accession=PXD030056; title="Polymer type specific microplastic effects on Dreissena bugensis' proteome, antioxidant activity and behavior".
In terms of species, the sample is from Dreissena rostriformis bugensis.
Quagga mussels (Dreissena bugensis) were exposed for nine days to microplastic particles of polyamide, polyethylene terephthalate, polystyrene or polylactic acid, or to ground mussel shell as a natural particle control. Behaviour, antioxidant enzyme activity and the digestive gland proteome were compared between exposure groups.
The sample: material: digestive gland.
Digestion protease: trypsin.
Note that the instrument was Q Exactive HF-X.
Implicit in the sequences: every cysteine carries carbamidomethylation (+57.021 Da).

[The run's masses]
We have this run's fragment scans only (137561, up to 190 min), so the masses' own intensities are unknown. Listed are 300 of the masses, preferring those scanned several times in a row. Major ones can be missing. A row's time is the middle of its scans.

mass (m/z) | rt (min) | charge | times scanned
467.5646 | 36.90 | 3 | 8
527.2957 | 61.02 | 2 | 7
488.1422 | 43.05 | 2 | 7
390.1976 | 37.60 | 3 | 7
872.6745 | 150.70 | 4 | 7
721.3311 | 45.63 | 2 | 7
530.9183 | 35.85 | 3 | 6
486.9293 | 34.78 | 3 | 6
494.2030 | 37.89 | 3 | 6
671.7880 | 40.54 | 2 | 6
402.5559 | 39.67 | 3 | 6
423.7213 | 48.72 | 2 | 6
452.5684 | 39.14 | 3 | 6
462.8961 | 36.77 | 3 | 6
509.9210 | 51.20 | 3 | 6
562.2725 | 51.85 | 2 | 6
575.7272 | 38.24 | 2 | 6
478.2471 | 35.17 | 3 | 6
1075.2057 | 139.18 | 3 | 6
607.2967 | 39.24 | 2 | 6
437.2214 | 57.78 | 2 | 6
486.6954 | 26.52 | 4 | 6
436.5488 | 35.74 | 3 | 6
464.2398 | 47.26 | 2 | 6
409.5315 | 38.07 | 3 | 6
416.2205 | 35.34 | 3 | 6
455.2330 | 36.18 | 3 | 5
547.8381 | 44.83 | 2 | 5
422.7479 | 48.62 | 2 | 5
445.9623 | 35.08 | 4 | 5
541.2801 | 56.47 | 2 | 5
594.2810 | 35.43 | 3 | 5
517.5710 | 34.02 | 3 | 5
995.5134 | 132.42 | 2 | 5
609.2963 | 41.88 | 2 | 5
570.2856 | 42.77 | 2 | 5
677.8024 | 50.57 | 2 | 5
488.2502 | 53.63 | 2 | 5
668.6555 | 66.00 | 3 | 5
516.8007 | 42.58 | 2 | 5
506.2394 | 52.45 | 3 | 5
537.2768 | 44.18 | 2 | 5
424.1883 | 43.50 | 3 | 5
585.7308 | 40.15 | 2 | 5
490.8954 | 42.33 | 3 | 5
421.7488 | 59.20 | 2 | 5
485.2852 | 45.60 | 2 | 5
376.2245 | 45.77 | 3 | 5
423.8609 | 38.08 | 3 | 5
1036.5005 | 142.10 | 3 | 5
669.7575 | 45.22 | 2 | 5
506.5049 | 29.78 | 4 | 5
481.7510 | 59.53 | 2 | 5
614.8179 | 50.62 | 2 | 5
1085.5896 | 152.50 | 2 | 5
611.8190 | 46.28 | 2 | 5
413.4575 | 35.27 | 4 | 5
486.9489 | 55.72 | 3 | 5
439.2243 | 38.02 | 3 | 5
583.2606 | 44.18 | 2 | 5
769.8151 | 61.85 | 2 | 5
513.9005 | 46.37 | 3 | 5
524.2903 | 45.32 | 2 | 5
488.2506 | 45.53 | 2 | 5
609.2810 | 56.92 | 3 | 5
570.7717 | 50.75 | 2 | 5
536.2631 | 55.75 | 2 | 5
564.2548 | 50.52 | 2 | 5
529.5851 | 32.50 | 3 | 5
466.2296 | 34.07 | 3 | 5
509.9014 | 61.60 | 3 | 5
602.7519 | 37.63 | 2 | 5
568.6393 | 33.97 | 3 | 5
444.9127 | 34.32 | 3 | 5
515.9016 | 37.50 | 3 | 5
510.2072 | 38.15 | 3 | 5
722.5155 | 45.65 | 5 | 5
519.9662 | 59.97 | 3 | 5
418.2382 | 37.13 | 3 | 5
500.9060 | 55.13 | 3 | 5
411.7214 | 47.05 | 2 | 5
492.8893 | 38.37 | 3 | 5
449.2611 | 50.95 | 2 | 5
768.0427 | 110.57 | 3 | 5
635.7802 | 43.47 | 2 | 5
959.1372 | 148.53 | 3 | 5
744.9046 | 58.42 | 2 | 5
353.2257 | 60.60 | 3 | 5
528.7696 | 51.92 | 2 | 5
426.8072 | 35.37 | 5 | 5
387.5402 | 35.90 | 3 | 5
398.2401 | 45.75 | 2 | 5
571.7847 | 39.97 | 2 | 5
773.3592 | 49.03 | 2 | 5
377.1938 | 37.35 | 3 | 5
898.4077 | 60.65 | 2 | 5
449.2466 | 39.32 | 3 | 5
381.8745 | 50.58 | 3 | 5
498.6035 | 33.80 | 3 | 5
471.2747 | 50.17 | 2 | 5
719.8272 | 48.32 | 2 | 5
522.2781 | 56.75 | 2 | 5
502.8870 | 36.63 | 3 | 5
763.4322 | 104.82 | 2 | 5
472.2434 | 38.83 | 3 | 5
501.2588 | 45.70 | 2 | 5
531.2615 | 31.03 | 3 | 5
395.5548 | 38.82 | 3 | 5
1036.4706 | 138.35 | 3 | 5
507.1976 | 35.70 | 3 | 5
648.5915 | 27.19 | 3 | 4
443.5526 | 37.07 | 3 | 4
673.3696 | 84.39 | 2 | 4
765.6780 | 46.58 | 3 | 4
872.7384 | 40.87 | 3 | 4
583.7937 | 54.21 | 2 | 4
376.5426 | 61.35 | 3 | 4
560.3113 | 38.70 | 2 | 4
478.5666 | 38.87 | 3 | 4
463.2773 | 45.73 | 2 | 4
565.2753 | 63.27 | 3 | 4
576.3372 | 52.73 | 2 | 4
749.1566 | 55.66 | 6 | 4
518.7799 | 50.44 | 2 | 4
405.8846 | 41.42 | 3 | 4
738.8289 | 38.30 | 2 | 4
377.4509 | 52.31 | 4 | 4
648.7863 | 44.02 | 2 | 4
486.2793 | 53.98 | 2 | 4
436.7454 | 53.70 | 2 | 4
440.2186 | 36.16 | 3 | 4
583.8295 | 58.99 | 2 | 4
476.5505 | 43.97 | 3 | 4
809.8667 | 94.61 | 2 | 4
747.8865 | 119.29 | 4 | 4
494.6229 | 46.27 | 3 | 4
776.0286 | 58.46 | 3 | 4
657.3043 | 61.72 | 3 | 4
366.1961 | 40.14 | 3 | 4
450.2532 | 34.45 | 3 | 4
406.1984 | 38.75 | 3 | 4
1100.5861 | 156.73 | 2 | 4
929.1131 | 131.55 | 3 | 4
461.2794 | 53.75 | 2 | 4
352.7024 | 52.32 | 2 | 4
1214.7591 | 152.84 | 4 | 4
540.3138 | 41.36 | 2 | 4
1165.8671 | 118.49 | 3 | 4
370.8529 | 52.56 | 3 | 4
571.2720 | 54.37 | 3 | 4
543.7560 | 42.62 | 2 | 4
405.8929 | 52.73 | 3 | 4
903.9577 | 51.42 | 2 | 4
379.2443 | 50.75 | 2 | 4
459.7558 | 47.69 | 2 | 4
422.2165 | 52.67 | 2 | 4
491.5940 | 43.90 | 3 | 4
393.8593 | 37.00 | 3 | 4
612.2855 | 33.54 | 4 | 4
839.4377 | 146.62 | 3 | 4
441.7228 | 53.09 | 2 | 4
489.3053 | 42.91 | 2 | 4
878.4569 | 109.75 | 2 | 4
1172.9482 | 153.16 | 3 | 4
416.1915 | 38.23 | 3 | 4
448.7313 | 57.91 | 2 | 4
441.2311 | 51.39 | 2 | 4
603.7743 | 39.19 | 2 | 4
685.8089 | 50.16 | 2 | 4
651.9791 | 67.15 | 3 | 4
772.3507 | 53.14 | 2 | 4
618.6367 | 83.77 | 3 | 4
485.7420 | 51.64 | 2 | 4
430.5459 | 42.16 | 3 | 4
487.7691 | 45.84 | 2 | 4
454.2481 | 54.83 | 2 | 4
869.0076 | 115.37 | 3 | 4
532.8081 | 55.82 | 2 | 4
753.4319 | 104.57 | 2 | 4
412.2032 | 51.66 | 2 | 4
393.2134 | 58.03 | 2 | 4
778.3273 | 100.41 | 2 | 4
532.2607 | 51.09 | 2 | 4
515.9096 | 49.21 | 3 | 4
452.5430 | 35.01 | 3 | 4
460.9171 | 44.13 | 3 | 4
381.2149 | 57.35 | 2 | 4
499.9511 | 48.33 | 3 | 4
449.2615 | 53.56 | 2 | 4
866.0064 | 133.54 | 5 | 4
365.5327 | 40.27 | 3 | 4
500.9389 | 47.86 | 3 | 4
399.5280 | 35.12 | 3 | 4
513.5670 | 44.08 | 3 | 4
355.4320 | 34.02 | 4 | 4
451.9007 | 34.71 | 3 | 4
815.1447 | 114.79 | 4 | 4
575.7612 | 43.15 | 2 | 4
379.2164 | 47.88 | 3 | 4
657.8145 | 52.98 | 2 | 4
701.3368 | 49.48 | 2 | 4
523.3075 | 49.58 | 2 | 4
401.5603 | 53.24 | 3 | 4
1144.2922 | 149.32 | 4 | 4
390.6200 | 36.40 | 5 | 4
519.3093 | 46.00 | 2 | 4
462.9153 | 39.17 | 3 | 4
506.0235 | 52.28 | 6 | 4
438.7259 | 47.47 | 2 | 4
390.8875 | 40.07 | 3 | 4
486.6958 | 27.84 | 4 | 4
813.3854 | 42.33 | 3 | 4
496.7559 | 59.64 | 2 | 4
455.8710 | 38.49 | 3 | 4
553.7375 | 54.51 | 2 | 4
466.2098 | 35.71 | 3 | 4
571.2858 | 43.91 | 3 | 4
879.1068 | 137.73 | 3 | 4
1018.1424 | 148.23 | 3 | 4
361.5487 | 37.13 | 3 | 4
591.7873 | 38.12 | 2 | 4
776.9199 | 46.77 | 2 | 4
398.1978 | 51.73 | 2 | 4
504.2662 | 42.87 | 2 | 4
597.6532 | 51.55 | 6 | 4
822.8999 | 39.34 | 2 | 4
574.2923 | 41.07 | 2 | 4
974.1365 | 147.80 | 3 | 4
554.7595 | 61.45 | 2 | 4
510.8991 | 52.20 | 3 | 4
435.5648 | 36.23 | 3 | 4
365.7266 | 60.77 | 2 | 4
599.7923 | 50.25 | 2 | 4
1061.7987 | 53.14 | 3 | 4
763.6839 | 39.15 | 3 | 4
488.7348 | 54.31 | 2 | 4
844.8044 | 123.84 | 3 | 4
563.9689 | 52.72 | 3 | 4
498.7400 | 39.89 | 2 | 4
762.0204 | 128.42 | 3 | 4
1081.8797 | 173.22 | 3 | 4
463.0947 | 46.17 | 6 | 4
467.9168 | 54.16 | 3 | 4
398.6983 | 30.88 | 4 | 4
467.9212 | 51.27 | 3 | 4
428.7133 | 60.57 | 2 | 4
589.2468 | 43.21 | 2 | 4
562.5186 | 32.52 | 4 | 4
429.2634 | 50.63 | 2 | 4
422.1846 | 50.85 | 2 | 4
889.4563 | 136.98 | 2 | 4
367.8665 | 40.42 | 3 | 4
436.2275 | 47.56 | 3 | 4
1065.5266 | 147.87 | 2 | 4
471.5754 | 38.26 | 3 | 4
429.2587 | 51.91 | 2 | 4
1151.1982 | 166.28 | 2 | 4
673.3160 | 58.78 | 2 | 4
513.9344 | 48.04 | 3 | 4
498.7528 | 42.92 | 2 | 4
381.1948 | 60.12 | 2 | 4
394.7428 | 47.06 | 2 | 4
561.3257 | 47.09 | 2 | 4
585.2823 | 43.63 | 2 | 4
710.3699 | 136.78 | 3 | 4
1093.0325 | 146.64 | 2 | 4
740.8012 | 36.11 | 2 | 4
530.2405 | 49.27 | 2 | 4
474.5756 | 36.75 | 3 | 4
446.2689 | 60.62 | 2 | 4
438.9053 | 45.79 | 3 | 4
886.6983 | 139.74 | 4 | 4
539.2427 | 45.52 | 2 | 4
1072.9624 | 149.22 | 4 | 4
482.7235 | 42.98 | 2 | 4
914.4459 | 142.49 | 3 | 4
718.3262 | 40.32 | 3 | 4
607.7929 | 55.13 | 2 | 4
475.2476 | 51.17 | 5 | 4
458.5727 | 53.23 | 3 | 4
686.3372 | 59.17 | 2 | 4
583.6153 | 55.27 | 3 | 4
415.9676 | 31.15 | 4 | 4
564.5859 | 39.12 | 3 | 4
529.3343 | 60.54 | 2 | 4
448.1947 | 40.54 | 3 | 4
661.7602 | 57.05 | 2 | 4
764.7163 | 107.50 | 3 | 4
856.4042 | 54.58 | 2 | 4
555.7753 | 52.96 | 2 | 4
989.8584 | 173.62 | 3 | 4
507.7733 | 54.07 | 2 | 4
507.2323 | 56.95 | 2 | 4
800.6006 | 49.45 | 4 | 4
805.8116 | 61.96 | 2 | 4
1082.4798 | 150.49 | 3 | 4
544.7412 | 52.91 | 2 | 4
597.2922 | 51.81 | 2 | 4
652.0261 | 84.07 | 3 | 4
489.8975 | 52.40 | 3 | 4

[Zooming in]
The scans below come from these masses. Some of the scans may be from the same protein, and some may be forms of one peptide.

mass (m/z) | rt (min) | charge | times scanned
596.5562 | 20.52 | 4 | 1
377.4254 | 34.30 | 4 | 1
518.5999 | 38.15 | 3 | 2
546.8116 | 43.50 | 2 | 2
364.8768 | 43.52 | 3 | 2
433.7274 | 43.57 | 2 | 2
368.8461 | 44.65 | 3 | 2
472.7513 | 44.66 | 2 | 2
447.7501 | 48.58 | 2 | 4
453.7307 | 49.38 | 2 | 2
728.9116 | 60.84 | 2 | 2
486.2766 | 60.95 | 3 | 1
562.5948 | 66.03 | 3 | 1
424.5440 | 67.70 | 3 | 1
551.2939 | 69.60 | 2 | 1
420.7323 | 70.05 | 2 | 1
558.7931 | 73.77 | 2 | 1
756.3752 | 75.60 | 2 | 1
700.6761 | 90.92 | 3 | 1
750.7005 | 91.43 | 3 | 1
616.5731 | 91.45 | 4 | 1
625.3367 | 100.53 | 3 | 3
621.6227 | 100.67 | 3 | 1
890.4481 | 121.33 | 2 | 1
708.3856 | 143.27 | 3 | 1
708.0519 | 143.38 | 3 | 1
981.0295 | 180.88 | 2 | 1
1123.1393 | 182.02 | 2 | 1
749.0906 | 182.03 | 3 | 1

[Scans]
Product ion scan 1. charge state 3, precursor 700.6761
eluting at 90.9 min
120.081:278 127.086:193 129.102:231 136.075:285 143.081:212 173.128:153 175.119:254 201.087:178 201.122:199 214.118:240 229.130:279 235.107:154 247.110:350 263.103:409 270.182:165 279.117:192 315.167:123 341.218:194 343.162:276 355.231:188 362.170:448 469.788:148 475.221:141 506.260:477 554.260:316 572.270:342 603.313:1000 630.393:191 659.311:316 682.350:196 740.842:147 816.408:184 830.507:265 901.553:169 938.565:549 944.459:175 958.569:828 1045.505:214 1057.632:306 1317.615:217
Fragment assignments: nothing assigned
Peptide: no reliable match
Part of the spectrum fits: AAAEVGASLVVVGTR [z=2] - 143.081 [b2]; 175.119 [y1]; 214.118 [b3]; 343.162 [b4]; 630.393 [y6]; 830.507 [y8]; 901.553 [y9]; 958.569 [y10]; 1057.632 [y11]

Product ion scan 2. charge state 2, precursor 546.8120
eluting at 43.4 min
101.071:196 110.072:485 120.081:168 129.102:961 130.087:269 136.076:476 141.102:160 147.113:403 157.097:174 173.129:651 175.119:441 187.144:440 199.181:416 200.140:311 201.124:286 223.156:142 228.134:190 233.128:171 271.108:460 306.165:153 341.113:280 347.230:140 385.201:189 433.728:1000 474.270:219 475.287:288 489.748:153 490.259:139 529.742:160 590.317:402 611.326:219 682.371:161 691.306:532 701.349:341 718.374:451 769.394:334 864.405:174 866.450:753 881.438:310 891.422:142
Fragment assignments: 175.119 [y1]; 474.270 [y4]; 611.326 [y5]; 306.165 [y5^2]; 682.371 [y6]; 769.394 [y7]; 385.201 [y7^2]; 866.450 [y8]; 433.728 [y8^2]; 199.181 [a2]; 110.072 [imm H]
Peptide: LLPSAHAVER
ID confidence: 99%
Source protein: Aminoglycoside phosphotransferase domain-containing protein (DPMN_187918, A0A9D4DQD2, Dreissena polymorpha)

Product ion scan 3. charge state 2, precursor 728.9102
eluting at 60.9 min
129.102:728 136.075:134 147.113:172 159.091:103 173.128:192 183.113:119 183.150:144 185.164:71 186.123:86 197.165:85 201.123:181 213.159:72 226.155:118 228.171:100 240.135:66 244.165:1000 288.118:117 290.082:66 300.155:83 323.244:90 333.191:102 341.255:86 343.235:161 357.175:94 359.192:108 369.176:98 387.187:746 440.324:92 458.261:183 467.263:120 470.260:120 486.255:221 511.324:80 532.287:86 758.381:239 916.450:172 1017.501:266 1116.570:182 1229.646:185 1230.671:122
Fragment assignments: 147.113 [y1]; 333.191 [y2]; 532.287 [y4]; 758.381 [y6]; 916.450 [y8]; 1017.501 [y9]; 1116.570 [y10]; 1229.646 [y11]; 228.171 [b2]; 341.255 [b3]; 440.324 [b4]; 129.102 [y1-H2O]; 323.244 [b3-H2O]; 357.175 [int TGTP]; 359.192 [int VTGT]; 159.091 [imm W]
Peptide: KVIVTGTPEAQWK
ID confidence: 99%
Source protein: K Homology domain-containing protein (DPMN_062234, A0A9D4HHY5, Dreissena polymorpha)

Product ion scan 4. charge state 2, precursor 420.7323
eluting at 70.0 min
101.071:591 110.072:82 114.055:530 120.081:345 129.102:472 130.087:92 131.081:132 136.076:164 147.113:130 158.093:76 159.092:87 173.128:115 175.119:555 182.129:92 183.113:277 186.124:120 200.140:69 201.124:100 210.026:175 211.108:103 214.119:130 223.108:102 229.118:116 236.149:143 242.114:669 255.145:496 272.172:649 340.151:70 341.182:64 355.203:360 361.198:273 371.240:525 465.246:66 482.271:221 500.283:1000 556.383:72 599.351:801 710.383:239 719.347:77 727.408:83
Fragment assignments: 175.119 [y1]; 272.172 [y2]; 371.240 [y3]; 500.283 [y4]; 599.351 [y5]; 727.408 [y6]; 114.055 [b1]; 242.114 [b2]; 341.182 [b3]; 158.093 [y1-NH3]; 255.145 [y2-NH3]; 482.271 [y4-H2O]; 710.383 [y6-NH3]; 355.203 [y6-H2O^2]; 214.119 [a2]; 201.124 [int VE-CO]; 211.108 [int VE-H2O]; 229.118 [int VE]; 101.071 [imm Q]
Peptide: (ac)-AQVEVPR
ID confidence: 99%
Source protein: UBC core domain-containing protein (DPMN_173420, A0A9D4IFH4, Dreissena polymorpha)

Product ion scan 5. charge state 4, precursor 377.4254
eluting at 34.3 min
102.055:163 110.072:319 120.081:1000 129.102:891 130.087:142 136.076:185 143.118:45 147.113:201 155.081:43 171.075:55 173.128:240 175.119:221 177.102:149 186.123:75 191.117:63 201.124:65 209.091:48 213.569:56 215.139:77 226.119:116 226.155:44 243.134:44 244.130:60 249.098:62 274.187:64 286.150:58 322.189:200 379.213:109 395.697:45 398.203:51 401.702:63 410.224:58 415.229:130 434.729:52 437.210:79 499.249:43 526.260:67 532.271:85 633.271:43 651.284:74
Fragment assignments: nothing assigned
Peptide: none found

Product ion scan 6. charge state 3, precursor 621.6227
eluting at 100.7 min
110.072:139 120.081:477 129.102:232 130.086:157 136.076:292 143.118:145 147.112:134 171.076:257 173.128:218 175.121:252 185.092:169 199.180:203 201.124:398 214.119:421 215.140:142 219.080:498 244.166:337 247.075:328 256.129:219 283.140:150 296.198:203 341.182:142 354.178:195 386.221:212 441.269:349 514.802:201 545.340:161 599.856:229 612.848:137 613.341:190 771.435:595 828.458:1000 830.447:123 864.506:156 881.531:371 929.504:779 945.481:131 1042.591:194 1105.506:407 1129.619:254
Fragment assignments: 175.121 [y1]; 830.447 [y6]; 945.481 [y7]; 1105.506 [y8]; 247.075 [b2]; 219.080 [a2]; 110.072 [imm H]; 136.076 [imm Y]
Peptide: DMLGGNGICDEYHIIR
ID confidence: 90%
Source protein: glutaryl-CoA dehydrogenase (ETF) (DPMN_177104, A0A9D4IJW2, Dreissena polymorpha)

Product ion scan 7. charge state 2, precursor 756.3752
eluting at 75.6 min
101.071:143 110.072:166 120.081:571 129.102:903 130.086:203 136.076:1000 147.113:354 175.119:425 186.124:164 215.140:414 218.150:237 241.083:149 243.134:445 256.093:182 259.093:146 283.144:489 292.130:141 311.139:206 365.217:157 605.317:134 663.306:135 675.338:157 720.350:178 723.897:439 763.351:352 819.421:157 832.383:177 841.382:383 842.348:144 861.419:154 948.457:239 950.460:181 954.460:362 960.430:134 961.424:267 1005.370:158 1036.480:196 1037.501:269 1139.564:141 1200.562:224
Fragment assignments: 147.113 [y1]; 218.150 [y2]; 365.217 [y3]; 841.382 [y7]; 954.460 [y8]; 243.134 [b2]; 129.102 [y1-H2O]; 130.086 [y1-NH3]; 215.140 [a2]; 120.081 [imm F]
Peptide: LEEGKLSMEEFAK isolated at M+1
ID confidence: 99%
Source protein: Aminoglycoside phosphotransferase domain-containing protein (DPMN_187918, A0A9D4DQD2, Dreissena polymorpha)

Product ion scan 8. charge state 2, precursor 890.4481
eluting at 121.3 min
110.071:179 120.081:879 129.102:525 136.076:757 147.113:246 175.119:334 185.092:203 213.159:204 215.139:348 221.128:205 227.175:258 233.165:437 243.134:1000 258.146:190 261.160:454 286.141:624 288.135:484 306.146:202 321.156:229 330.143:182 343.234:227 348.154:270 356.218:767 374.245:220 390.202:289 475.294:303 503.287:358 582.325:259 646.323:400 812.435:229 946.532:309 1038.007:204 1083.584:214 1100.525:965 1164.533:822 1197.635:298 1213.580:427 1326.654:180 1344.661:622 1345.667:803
Fragment assignments: 147.113 [y1]; 646.323 [y6]; 1164.533 [y10]; 243.134 [b2]; 356.218 [b3]; 503.287 [b4]; 129.102 [y1-H2O]; 582.325 [y6-CH4SO]; 1100.525 [y10-CH4SO]; 215.139 [a2]; 475.294 [a4]; 374.245 [int LFL]; 390.202 [int ELF]; 120.081 [imm F]; 136.076 [imm Y]
Peptide: LELFLPEEYPM(ox)SAPK
ID confidence: 90%
Source protein: UBC core domain-containing protein (DPMN_121112, A0A9D4JQT1, Dreissena polymorpha)

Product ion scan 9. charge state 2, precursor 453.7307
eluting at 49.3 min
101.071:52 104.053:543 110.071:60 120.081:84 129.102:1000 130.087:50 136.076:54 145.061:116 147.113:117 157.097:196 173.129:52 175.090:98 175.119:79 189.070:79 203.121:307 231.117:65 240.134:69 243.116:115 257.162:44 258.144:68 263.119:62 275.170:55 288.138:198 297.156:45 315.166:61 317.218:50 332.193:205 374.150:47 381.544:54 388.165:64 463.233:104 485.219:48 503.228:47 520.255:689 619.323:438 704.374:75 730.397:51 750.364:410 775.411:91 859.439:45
Fragment assignments: nothing assigned
Peptide: no confident match

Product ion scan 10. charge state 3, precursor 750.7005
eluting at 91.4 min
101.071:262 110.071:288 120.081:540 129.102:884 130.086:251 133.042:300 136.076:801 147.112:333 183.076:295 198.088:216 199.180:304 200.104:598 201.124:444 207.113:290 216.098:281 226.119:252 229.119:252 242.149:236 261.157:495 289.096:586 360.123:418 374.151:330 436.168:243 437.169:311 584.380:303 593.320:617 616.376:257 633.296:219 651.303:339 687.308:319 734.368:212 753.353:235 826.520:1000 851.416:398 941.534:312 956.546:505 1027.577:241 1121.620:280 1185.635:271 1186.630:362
Fragment assignments: 147.112 [y1]; 261.157 [y2]; 584.380 [y5]; 734.368 [y13^2]; 851.416 [y15^2]; 129.102 [y1-H2O]; 130.086 [y1-NH3]; 437.169 [int SFSD]; 120.081 [imm F]; 136.076 [imm Y]
Peptide: LGTNYSFSDTYSDKSPLLNK
ID confidence: 90%
Source protein: Golgi SNAP receptor complex member 1 (DPMN_008319, A0A9D4RWT5, Dreissena polymorpha)

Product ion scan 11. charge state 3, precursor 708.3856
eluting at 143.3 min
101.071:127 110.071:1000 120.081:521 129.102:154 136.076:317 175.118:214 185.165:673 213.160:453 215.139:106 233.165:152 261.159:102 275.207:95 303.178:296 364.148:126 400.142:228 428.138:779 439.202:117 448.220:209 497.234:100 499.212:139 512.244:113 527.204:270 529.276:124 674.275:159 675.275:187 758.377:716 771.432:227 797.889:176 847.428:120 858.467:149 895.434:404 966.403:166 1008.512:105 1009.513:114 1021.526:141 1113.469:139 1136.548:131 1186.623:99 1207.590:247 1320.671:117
Fragment assignments: 275.207 [y2]; 771.432 [y7]; 858.467 [y8]; 1021.526 [y9]; 1136.548 [y10]; 1207.590 [y11]; 1320.671 [y12]; 213.160 [b2]; 129.102 [y1-H2O]; 185.165 [a2]; 364.148 [int FDT]; 497.234 [int PVNAD]; 120.081 [imm F]; 136.076 [imm Y]
Peptide: IVLFDTLLADYSPVNADKK isolated at M+1
ID confidence: 90%
Source protein: CAAX prenyl protease (DPMN_052559, A0A9D4CJW7, Dreissena polymorpha)

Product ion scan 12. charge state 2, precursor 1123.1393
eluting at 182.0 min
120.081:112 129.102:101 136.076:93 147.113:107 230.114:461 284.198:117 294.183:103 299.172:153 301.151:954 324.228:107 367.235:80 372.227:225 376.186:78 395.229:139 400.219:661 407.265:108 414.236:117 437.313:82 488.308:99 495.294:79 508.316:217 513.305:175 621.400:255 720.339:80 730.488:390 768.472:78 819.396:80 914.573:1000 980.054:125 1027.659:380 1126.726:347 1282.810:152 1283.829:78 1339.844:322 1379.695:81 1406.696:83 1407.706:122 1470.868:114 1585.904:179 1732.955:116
Fragment assignments: 147.113 [y1]; 294.183 [y2]; 407.265 [y3]; 730.488 [y6]; 914.573 [y8]; 1027.659 [y9]; 1126.726 [y10]; 1282.810 [y12]; 1339.844 [y13]; 1470.868 [y14]; 1585.904 [y15]; 1732.955 [y16]; 230.114 [b2]; 301.151 [b3]; 400.219 [b4]; 513.305 [b5]; 129.102 [y1-H2O]; 495.294 [b5-H2O]; 372.227 [a4]; 284.198 [int AVI]; 299.172 [int QAV]; 324.228 [int PLI]; 376.186 [int IFD]; 395.229 [int LPSP]; 437.313 [int PLIL]; 508.316 [int PSPLI]; 621.400 [int PSPLIL]; 120.081 [imm F]
Peptide: TQAVIFDMGGVVLPSPLILFK
ID confidence: 99%
Source protein: Aminoglycoside phosphotransferase domain-containing protein (DPMN_187918, A0A9D4DQD2, Dreissena polymorpha)

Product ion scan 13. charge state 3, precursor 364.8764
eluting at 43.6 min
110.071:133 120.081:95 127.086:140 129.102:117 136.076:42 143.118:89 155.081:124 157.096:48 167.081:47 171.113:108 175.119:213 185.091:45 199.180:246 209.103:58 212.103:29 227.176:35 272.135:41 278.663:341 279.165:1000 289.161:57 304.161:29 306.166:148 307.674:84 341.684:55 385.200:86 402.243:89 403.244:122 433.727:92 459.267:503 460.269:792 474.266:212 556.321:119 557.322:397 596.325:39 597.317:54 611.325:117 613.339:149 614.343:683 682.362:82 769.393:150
Same neutral mass as scan 2, in a different charge state and at about the same time. The peaks in common include that scan's y1, y4, y5, y5^2, y6, y7, y7^2 and y8^2.
Fragment assignments: 175.119 [y1]; 304.161 [y2]; 474.266 [y4]; 611.325 [y5]; 306.166 [y5^2]; 682.362 [y6]; 341.684 [y6^2]; 769.393 [y7]; 385.200 [y7^2]; 433.727 [y8^2]; 227.176 [b2]; 199.180 [a2]; 110.071 [imm H]
Peptide: LLPSAHAVER
ID confidence: 99%
Source protein: Aminoglycoside phosphotransferase domain-containing protein (DPMN_187918, A0A9D4DQD2, Dreissena polymorpha)

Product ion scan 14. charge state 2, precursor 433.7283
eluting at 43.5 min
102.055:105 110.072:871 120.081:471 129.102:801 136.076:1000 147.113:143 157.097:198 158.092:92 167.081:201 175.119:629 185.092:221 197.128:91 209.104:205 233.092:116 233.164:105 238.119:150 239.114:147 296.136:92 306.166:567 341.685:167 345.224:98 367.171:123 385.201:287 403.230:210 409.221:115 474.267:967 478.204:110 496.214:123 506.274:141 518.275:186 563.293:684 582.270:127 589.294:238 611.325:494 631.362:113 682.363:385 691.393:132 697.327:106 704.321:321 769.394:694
Compared with scan 13, the neutral mass is about 226.17 Da lighter. The peaks in common include scan 13's y1, y4, y5, y5^2, y6, y6^2, y7 and y7^2.
Fragment assignments: 175.119 [y1]; 403.230 [y3]; 474.267 [y4]; 611.325 [y5]; 306.166 [y5^2]; 682.363 [y6]; 341.685 [y6^2]; 769.394 [y7]; 385.201 [y7^2]; 185.092 [b2]; 563.293 [b6]; 158.092 [y1-NH3]; 167.081 [b2-H2O]; 238.119 [b3-H2O]; 157.097 [a2]; 209.104 [int AH]; 296.136 [int SAH]; 367.171 [int SAHA]; 102.055 [imm E]; 110.072 [imm H]
Peptide: PSAHAVER
ID confidence: 99%
Source protein: Aminoglycoside phosphotransferase domain-containing protein (DPMN_187918, A0A9D4DQD2, Dreissena polymorpha)

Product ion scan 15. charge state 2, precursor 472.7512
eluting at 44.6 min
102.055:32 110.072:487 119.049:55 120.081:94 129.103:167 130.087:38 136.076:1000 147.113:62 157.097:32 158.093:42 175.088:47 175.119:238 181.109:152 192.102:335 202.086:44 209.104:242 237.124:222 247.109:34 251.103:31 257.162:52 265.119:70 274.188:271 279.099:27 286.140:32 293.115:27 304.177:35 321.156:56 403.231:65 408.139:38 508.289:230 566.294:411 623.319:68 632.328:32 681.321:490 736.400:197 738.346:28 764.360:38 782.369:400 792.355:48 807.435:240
Fragment assignments: 175.119 [y1]; 508.289 [b5]; 623.319 [b6]; 158.093 [y1-NH3]; 304.177 [y2-H2O]; 110.072 [imm H]; 120.081 [imm F]
Peptide: TIVHGDFR
ID confidence: 30%
Alternative assignments: something else [70%]
Source protein: Aminoglycoside phosphotransferase domain-containing protein (DPMN_187918, A0A9D4DQD2, Dreissena polymorpha), if the peptide is right

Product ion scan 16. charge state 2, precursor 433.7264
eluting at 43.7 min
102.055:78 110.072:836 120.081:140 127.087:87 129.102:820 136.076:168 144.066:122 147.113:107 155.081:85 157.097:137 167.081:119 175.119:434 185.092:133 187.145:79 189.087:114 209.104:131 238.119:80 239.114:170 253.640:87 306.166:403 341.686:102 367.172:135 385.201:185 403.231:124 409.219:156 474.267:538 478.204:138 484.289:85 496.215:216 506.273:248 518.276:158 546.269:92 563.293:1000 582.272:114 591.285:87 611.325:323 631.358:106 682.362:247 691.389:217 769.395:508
The same precursor as scan 14 and at about the same time. Shared peaks include that scan's y3, y4, y5, y5^2, y6, y6^2, y7 and y7^2.
Fragment assignments: 175.119 [y1]; 403.231 [y3]; 474.267 [y4]; 611.325 [y5]; 306.166 [y5^2]; 682.362 [y6]; 341.686 [y6^2]; 769.395 [y7]; 385.201 [y7^2]; 185.092 [b2]; 563.293 [b6]; 167.081 [b2-H2O]; 238.119 [b3-H2O]; 157.097 [a2]; 209.104 [int AH]; 367.172 [int SAHA]; 102.055 [imm E]; 110.072 [imm H]
Peptide: PSAHAVER
ID confidence: 99%
Source protein: Aminoglycoside phosphotransferase domain-containing protein (DPMN_187918, A0A9D4DQD2, Dreissena polymorpha)

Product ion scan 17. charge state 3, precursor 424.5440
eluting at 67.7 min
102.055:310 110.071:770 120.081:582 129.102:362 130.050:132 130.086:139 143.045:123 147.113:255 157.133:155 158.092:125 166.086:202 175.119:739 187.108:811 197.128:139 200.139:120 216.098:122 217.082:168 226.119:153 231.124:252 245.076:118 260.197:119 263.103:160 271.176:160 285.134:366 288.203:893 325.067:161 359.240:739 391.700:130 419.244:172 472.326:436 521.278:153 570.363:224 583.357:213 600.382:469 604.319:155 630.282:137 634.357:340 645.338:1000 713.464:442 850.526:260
Fragment assignments: 175.119 [y1]; 419.244 [y3]; 645.338 [y5]; 391.700 [y6^2]; 158.092 [y1-NH3]; 216.098 [a2]; 102.055 [imm E]; 110.071 [imm H]; 120.081 [imm F]
Peptide: NEVFHPEIMR
ID confidence: 75%
Alternative assignments: something else [25%]
Source protein: glutaryl-CoA dehydrogenase (ETF) (DPMN_177104, A0A9D4IJW2, Dreissena polymorpha), if the peptide is right

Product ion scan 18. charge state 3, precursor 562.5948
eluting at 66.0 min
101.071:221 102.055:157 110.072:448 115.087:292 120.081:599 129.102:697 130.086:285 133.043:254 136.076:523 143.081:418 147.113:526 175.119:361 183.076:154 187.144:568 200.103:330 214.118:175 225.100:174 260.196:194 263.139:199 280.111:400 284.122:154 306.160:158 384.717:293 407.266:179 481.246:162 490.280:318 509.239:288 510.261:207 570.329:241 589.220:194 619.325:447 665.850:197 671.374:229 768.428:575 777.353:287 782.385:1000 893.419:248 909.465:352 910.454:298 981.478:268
Fragment assignments: 147.113 [y1]; 260.196 [y2]; 407.266 [y3]; 570.329 [y4]; 671.374 [y5]; 768.428 [y6]; 384.717 [y6^2]; 589.220 [b5]; 129.102 [y1-H2O]; 130.086 [y1-NH3]; 133.043 [a1]; 280.111 [a2]; 509.239 [int PTYF]; 101.071 [imm Q]; 110.072 [imm H]; 120.081 [imm F]; 136.076 [imm Y]
Peptide: CFSHGQSNPTYFIK
ID confidence: 99%
Source protein: Aminoglycoside phosphotransferase domain-containing protein (DPMN_187918, A0A9D4DQD2, Dreissena polymorpha)

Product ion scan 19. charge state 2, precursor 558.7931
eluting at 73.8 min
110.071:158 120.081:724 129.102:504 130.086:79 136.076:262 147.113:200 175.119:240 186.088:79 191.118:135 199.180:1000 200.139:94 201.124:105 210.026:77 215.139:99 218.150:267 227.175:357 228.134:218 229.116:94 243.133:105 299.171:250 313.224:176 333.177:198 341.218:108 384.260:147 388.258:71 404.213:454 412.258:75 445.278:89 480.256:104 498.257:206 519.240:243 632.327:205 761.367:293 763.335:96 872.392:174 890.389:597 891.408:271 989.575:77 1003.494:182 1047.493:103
Fragment assignments: 147.113 [y1]; 333.177 [y3]; 404.213 [y4]; 519.240 [y5]; 632.327 [y6]; 761.367 [y7]; 1003.494 [y9]; 227.175 [b2]; 129.102 [y1-H2O]; 130.086 [y1-NH3]; 872.392 [y8-H2O]; 199.180 [a2]
Peptide: LLEELDAGEK
ID confidence: 99%
Source protein: UBC core domain-containing protein (DPMN_173420, A0A9D4IFH4, Dreissena polymorpha)

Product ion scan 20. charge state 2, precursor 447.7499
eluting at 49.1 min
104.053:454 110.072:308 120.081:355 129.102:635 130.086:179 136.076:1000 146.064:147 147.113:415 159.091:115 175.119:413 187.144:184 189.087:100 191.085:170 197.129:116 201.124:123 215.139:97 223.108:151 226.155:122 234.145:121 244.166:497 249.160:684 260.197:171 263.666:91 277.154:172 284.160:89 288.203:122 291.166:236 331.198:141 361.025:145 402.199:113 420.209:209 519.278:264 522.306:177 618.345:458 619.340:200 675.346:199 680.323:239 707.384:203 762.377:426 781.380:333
Fragment assignments: 147.113 [y1]; 234.145 [y2]; 291.166 [y3]; 420.209 [y4]; 519.278 [y5]; 618.345 [y6]; 277.154 [b2]; 129.102 [y1-H2O]; 130.086 [y1-NH3]; 402.199 [y4-H2O]; 249.160 [a2]; 136.076 [imm Y]
Peptide: LYVVEGSK
ID confidence: 99%
Source protein: CAAX prenyl protease (DPMN_052559, A0A9D4CJW7, Dreissena polymorpha)

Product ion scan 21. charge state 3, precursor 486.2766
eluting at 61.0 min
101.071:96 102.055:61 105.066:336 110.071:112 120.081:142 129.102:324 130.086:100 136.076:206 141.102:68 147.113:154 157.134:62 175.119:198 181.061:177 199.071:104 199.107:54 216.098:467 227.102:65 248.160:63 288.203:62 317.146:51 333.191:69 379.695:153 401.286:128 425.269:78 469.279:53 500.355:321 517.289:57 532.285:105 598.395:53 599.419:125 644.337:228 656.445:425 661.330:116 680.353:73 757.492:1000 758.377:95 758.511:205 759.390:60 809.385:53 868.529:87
Same neutral mass as scan 3, in a different charge state and at about the same time. Shared peaks include that scan's y1, y2, y4 and y6.
Fragment assignments: 147.113 [y1]; 333.191 [y2]; 532.285 [y4]; 661.330 [y5]; 758.377 [y6]; 379.695 [y6^2]; 598.395 [b6]; 129.102 [y1-H2O]; 130.086 [y1-NH3]; 101.071 [imm Q]; 102.055 [imm E]
Peptide: KVIVTGTPEAQWK
ID confidence: 90%
Source protein: K Homology domain-containing protein (DPMN_062234, A0A9D4HHY5, Dreissena polymorpha)

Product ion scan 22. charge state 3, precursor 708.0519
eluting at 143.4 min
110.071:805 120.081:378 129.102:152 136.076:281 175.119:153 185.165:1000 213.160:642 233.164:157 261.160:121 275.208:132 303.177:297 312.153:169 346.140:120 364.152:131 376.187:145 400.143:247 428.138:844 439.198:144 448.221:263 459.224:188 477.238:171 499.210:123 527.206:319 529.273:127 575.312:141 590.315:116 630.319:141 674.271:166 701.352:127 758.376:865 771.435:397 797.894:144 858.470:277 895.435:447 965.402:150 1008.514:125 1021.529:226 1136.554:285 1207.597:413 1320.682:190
Fragment assignments: 275.208 [y2]; 575.312 [y5]; 771.435 [y7]; 858.470 [y8]; 1021.529 [y9]; 1136.554 [y10]; 1207.597 [y11]; 1320.682 [y12]; 213.160 [b2]; 129.102 [y1-H2O]; 185.165 [a2]; 346.140 [int FDT-H2O]; 364.152 [int FDT]; 376.187 [int LFD]; 477.238 [int LFDT]; 120.081 [imm F]; 136.076 [imm Y]
Peptide: IVLFDTLLADYSPVNADKK
ID confidence: 99%
Source protein: CAAX prenyl protease (DPMN_052559, A0A9D4CJW7, Dreissena polymorpha)

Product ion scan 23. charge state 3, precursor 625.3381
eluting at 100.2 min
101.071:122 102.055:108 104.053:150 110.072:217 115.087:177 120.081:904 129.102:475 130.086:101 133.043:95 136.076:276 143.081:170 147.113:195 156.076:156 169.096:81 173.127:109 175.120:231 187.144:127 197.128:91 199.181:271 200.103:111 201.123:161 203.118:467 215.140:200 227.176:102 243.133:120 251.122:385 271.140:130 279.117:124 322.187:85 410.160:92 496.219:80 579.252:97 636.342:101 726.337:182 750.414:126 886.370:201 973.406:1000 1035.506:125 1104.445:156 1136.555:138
Fragment assignments: 147.113 [y1]; 1035.506 [y9]; 1136.555 [y10]; 143.081 [b2]; 271.140 [b4]; 129.102 [y1-H2O]; 130.086 [y1-NH3]; 115.087 [a2]; 133.043 [imm C(cam)]
Peptide: AAAGALAVLTADSDIVCKK
ID confidence: 90%
Source protein: UNC-45/Cro1/She4 central domain-containing protein (DPMN_069520, A0A9D3Z4H8, Dreissena polymorpha)

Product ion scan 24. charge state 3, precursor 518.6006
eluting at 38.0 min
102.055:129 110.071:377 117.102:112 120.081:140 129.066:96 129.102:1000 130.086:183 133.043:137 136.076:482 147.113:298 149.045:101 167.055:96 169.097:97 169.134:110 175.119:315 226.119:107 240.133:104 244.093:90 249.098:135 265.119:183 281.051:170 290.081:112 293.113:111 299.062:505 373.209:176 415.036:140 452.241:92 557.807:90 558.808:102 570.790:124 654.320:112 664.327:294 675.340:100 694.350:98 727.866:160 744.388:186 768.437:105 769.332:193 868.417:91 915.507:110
Fragment assignments: 147.113 [y1]; 768.437 [y6]; 915.507 [y7]; 727.866 [y11^2]; 129.102 [y1-H2O]; 130.086 [y1-NH3]; 102.055 [imm E]; 110.071 [imm H]; 120.081 [imm F]; 133.043 [imm C(cam)]
Peptide: VCELHFHEINKK
ID confidence: 90%
Source protein: RRM domain-containing protein (DPMN_014654, A0A9D4NBC6, Dreissena polymorpha)

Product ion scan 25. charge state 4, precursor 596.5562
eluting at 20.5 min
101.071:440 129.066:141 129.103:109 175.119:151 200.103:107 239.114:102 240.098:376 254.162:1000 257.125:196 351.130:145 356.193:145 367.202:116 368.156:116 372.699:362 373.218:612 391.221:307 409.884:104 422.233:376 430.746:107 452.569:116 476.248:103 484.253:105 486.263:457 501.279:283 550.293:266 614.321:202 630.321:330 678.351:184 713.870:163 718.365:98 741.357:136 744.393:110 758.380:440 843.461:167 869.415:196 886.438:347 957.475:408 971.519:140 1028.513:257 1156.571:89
Fragment assignments: 175.119 [y1]; 758.380 [y7]; 744.393 [b6]; 372.699 [b6^2]; 741.357 [y7-NH3]
Peptide: ERHIAHM(ox)HKAPSLTAPANTER
ID confidence: 75%
Alternative assignments: something else [25%]
Source protein: Uncharacterized protein (DPMN_036319, A0A9D4MAQ2, Dreissena polymorpha), if the peptide is right

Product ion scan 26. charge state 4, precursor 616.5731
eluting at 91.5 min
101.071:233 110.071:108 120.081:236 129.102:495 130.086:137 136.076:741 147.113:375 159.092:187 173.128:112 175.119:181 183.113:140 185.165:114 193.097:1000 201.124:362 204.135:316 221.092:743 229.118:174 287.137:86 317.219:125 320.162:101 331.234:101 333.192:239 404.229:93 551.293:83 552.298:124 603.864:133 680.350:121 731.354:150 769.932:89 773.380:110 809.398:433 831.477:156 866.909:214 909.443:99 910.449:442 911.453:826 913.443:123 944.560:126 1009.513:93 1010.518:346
Fragment assignments: 175.119 [y1]; 603.864 [y11^2]; 769.932 [y15^2]; 101.071 [imm Q]; 110.071 [imm H]; 136.076 [imm Y]
Peptide: MAEYTQSISSASPSAALLHTLKR isolated at M+1
ID confidence: 35%
Alternative assignments: something else [65%]
Source protein: Golgi SNAP receptor complex member 1 (DPMN_008319, A0A9D4RWT5, Dreissena polymorpha), if the peptide is right

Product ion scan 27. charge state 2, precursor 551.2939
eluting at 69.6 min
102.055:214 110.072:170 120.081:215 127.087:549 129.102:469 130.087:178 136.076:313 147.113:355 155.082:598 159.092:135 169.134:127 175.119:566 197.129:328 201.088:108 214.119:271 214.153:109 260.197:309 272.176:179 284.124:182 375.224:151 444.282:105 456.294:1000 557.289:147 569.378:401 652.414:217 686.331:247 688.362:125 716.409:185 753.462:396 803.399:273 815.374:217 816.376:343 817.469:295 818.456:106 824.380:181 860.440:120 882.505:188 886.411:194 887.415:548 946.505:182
Fragment assignments: 147.113 [y1]; 260.197 [y2]; 375.224 [y3]; 860.440 [y7]; 129.102 [y1-H2O]; 130.087 [y1-NH3]; 824.380 [b7-H2O]; 214.153 [a2]; 102.055 [imm E]
Peptide: QLENEIDLK
ID confidence: 90%
Source protein: Golgi SNAP receptor complex member 1 (DPMN_008319, A0A9D4RWT5, Dreissena polymorpha)
Another precursor seems to contribute: GPETM(ox)IPAIR [z=2] - 155.082 [b2]; 175.119 [y1]; 284.124 [b3]; 456.294 [y4]; 569.378 [y5]; 716.409 [y6]; 946.505 [y8]

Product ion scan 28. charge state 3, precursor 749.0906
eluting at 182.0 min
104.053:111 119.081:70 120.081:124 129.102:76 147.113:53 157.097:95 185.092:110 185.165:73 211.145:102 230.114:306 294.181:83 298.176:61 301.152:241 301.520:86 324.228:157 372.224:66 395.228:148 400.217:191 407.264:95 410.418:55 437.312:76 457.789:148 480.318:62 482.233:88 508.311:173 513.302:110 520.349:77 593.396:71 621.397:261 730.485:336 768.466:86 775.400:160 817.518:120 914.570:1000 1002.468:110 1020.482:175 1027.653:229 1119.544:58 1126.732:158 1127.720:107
The same neutral mass as scan 12, in a different charge state and at about the same time. The peaks in common include that scan's b5, y1, y2, y3, y6, y8, y9 and y10.
Fragment assignments: 147.113 [y1]; 294.181 [y2]; 407.264 [y3]; 520.349 [y4]; 730.485 [y6]; 817.518 [y7]; 914.570 [y8]; 457.789 [y8^2]; 1027.653 [y9]; 1126.732 [y10]; 230.114 [b2]; 301.152 [b3]; 400.217 [b4]; 513.302 [b5]; 775.400 [b7]; 1020.482 [b10]; 1119.544 [b11]; 129.102 [y1-H2O]; 1002.468 [b10-H2O]; 372.224 [a4]; 157.097 [int GV]; 185.092 [int PS]; 211.145 [int LP]; 298.176 [int LPS]; 324.228 [int PLI]; 395.228 [int LPSP]; 437.312 [int PLIL]; 508.311 [int PSPLI]; 621.397 [int PSPLIL]; 104.053 [imm M]; 120.081 [imm F]
Peptide: TQAVIFDMGGVVLPSPLILFK
ID confidence: 99%
Source protein: Aminoglycoside phosphotransferase domain-containing protein (DPMN_187918, A0A9D4DQD2, Dreissena polymorpha)

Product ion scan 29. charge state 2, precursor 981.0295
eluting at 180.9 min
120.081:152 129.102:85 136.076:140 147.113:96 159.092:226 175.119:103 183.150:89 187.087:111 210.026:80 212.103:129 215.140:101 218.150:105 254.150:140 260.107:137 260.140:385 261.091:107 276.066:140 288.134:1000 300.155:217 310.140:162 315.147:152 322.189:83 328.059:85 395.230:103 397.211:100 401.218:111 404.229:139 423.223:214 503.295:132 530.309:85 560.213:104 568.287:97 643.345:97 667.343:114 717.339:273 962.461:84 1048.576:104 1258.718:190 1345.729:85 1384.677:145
Fragment assignments: 147.113 [y1]; 218.150 [y2]; 404.229 [y3]; 503.295 [y4]; 1048.576 [y9]; 1258.718 [y11]; 288.134 [b2]; 401.218 [b3]; 129.102 [y1-H2O]; 260.140 [a2]; 215.140 [int IT]; 300.155 [int IAD]; 397.211 [int PIAD]; 643.345 [int PIADVF]; 120.081 [imm F]; 159.092 [imm W]
Peptide: TWITNSPIADVFIVWAK
ID confidence: 99%
Source protein: glutaryl-CoA dehydrogenase (ETF) (DPMN_177104, A0A9D4IJW2, Dreissena polymorpha)

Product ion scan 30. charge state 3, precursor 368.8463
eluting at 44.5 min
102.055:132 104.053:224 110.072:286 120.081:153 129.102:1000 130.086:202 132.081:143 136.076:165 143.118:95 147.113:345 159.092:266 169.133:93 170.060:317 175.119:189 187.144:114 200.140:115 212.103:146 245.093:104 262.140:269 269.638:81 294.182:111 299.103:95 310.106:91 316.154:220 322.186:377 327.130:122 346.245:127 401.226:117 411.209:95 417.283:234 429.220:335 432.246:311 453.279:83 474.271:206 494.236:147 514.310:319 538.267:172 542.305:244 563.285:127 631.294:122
Fragment assignments: 175.119 [y1]; 322.186 [y2]; 494.236 [y4]; 631.294 [y5]; 316.154 [y5^2]; 110.072 [imm H]; 120.081 [imm F]
Peptide: CTIVHGDFR
ID confidence: 70%
Alternative assignments: something else [30%]
Source protein: Aminoglycoside phosphotransferase domain-containing protein (DPMN_187918, A0A9D4DQD2, Dreissena polymorpha), if the peptide is right
Another precursor seems to contribute: QRGSIMGLDK [z=3] - 147.113 [y1]; 262.140 [y2]; 429.220 [b4]; 432.246 [y4]; 542.305 [b5]; 563.285 [y5]

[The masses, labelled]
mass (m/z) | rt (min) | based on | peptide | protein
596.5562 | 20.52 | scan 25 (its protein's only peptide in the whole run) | ERHIAHM(ox)HKAPSLTAPANTER (uncertain) | Uncharacterized protein (A0A9D4MAQ2), if the peptide is right (rests on one peptide)
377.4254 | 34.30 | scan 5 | unknown | -
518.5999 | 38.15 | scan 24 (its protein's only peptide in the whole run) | VCELHFHEINKK | RRM domain-containing protein (A0A9D4NBC6) (rests on one peptide)
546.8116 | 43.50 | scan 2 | LLPSAHAVER | Aminoglycoside phosphotransferase domain-containing protein (A0A9D4DQD2)
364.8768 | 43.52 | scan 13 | LLPSAHAVER | Aminoglycoside phosphotransferase domain-containing protein (A0A9D4DQD2)
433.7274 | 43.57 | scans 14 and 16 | PSAHAVER | Aminoglycoside phosphotransferase domain-containing protein (A0A9D4DQD2)
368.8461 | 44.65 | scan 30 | CTIVHGDFR (uncertain) | Aminoglycoside phosphotransferase domain-containing protein (A0A9D4DQD2), if the peptide is right
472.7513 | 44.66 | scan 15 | TIVHGDFR (only a guess) | Aminoglycoside phosphotransferase domain-containing protein (A0A9D4DQD2), if the peptide is right
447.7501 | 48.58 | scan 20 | LYVVEGSK | CAAX prenyl protease (A0A9D4CJW7)
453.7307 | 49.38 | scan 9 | unknown | -
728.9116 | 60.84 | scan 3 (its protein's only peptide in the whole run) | KVIVTGTPEAQWK | K Homology domain-containing protein (A0A9D4HHY5) (rests on one peptide)
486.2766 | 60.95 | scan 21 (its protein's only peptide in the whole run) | KVIVTGTPEAQWK | K Homology domain-containing protein (A0A9D4HHY5) (rests on one peptide)
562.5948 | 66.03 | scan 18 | CFSHGQSNPTYFIK | Aminoglycoside phosphotransferase domain-containing protein (A0A9D4DQD2)
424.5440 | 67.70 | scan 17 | NEVFHPEIMR (uncertain) | glutaryl-CoA dehydrogenase (ETF) (A0A9D4IJW2), if the peptide is right
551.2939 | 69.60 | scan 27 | QLENEIDLK | Golgi SNAP receptor complex member 1 (A0A9D4RWT5)
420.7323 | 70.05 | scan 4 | (ac)-AQVEVPR | UBC core domain-containing protein (A0A9D4IFH4)
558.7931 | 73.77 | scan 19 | LLEELDAGEK | UBC core domain-containing protein (A0A9D4IFH4)
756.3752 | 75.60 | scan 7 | LEEGKLSMEEFAK isolated at M+1 | Aminoglycoside phosphotransferase domain-containing protein (A0A9D4DQD2)
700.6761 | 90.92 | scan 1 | unknown | -
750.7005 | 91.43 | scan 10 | LGTNYSFSDTYSDKSPLLNK | Golgi SNAP receptor complex member 1 (A0A9D4RWT5)
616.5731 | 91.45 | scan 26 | MAEYTQSISSASPSAALLHTLKR isolated at M+1 (only a guess) | Golgi SNAP receptor complex member 1 (A0A9D4RWT5), if the peptide is right
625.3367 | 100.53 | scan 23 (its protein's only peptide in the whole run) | AAAGALAVLTADSDIVCKK | UNC-45/Cro1/She4 central domain-containing protein (A0A9D3Z4H8) (rests on one peptide)
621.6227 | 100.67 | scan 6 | DMLGGNGICDEYHIIR | glutaryl-CoA dehydrogenase (ETF) (A0A9D4IJW2)
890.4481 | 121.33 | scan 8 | LELFLPEEYPM(ox)SAPK | UBC core domain-containing protein (A0A9D4JQT1)
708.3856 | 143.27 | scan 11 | IVLFDTLLADYSPVNADKK isolated at M+1 | CAAX prenyl protease (A0A9D4CJW7)
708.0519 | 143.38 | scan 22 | IVLFDTLLADYSPVNADKK | CAAX prenyl protease (A0A9D4CJW7)
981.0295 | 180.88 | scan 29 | TWITNSPIADVFIVWAK | glutaryl-CoA dehydrogenase (ETF) (A0A9D4IJW2)
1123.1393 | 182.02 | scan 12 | TQAVIFDMGGVVLPSPLILFK | Aminoglycoside phosphotransferase domain-containing protein (A0A9D4DQD2)
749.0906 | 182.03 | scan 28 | TQAVIFDMGGVVLPSPLILFK | Aminoglycoside phosphotransferase domain-containing protein (A0A9D4DQD2)

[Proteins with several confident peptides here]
- Scans 2, 7, 12, 13, 14, 16, 18 and 28: 5 peptides of Aminoglycoside phosphotransferase domain-containing protein (DPMN_187918, A0A9D4DQD2, Dreissena polymorpha). These scans cover residues 40-60, 89-101, 288-301 and 317-326 of its 655 residues. Scans 15 and 30 may belong here too.
- Scans 4 and 19: 2 peptides of UBC core domain-containing protein (DPMN_173420, A0A9D4IFH4, Dreissena polymorpha). These scans cover residues 2-8 and 12-21 of its 52 residues.
- Scans 6 and 29: 2 peptides of glutaryl-CoA dehydrogenase (ETF) (DPMN_177104, A0A9D4IJW2, Dreissena polymorpha). These scans cover residues 195-211 and 373-388 of its 424 residues. Scan 17 may belong here too.
- Scans 10 and 27: 2 peptides of Golgi SNAP receptor complex member 1 (DPMN_008319, A0A9D4RWT5, Dreissena polymorpha). These scans cover residues 14-22 and 29-48 of its 237 residues. Scan 26 may belong here too.
- Scans 11, 20 and 22: 2 peptides of CAAX prenyl protease (DPMN_052559, A0A9D4CJW7, Dreissena polymorpha). These scans cover residues 239-246 and 264-282 of its 462 residues.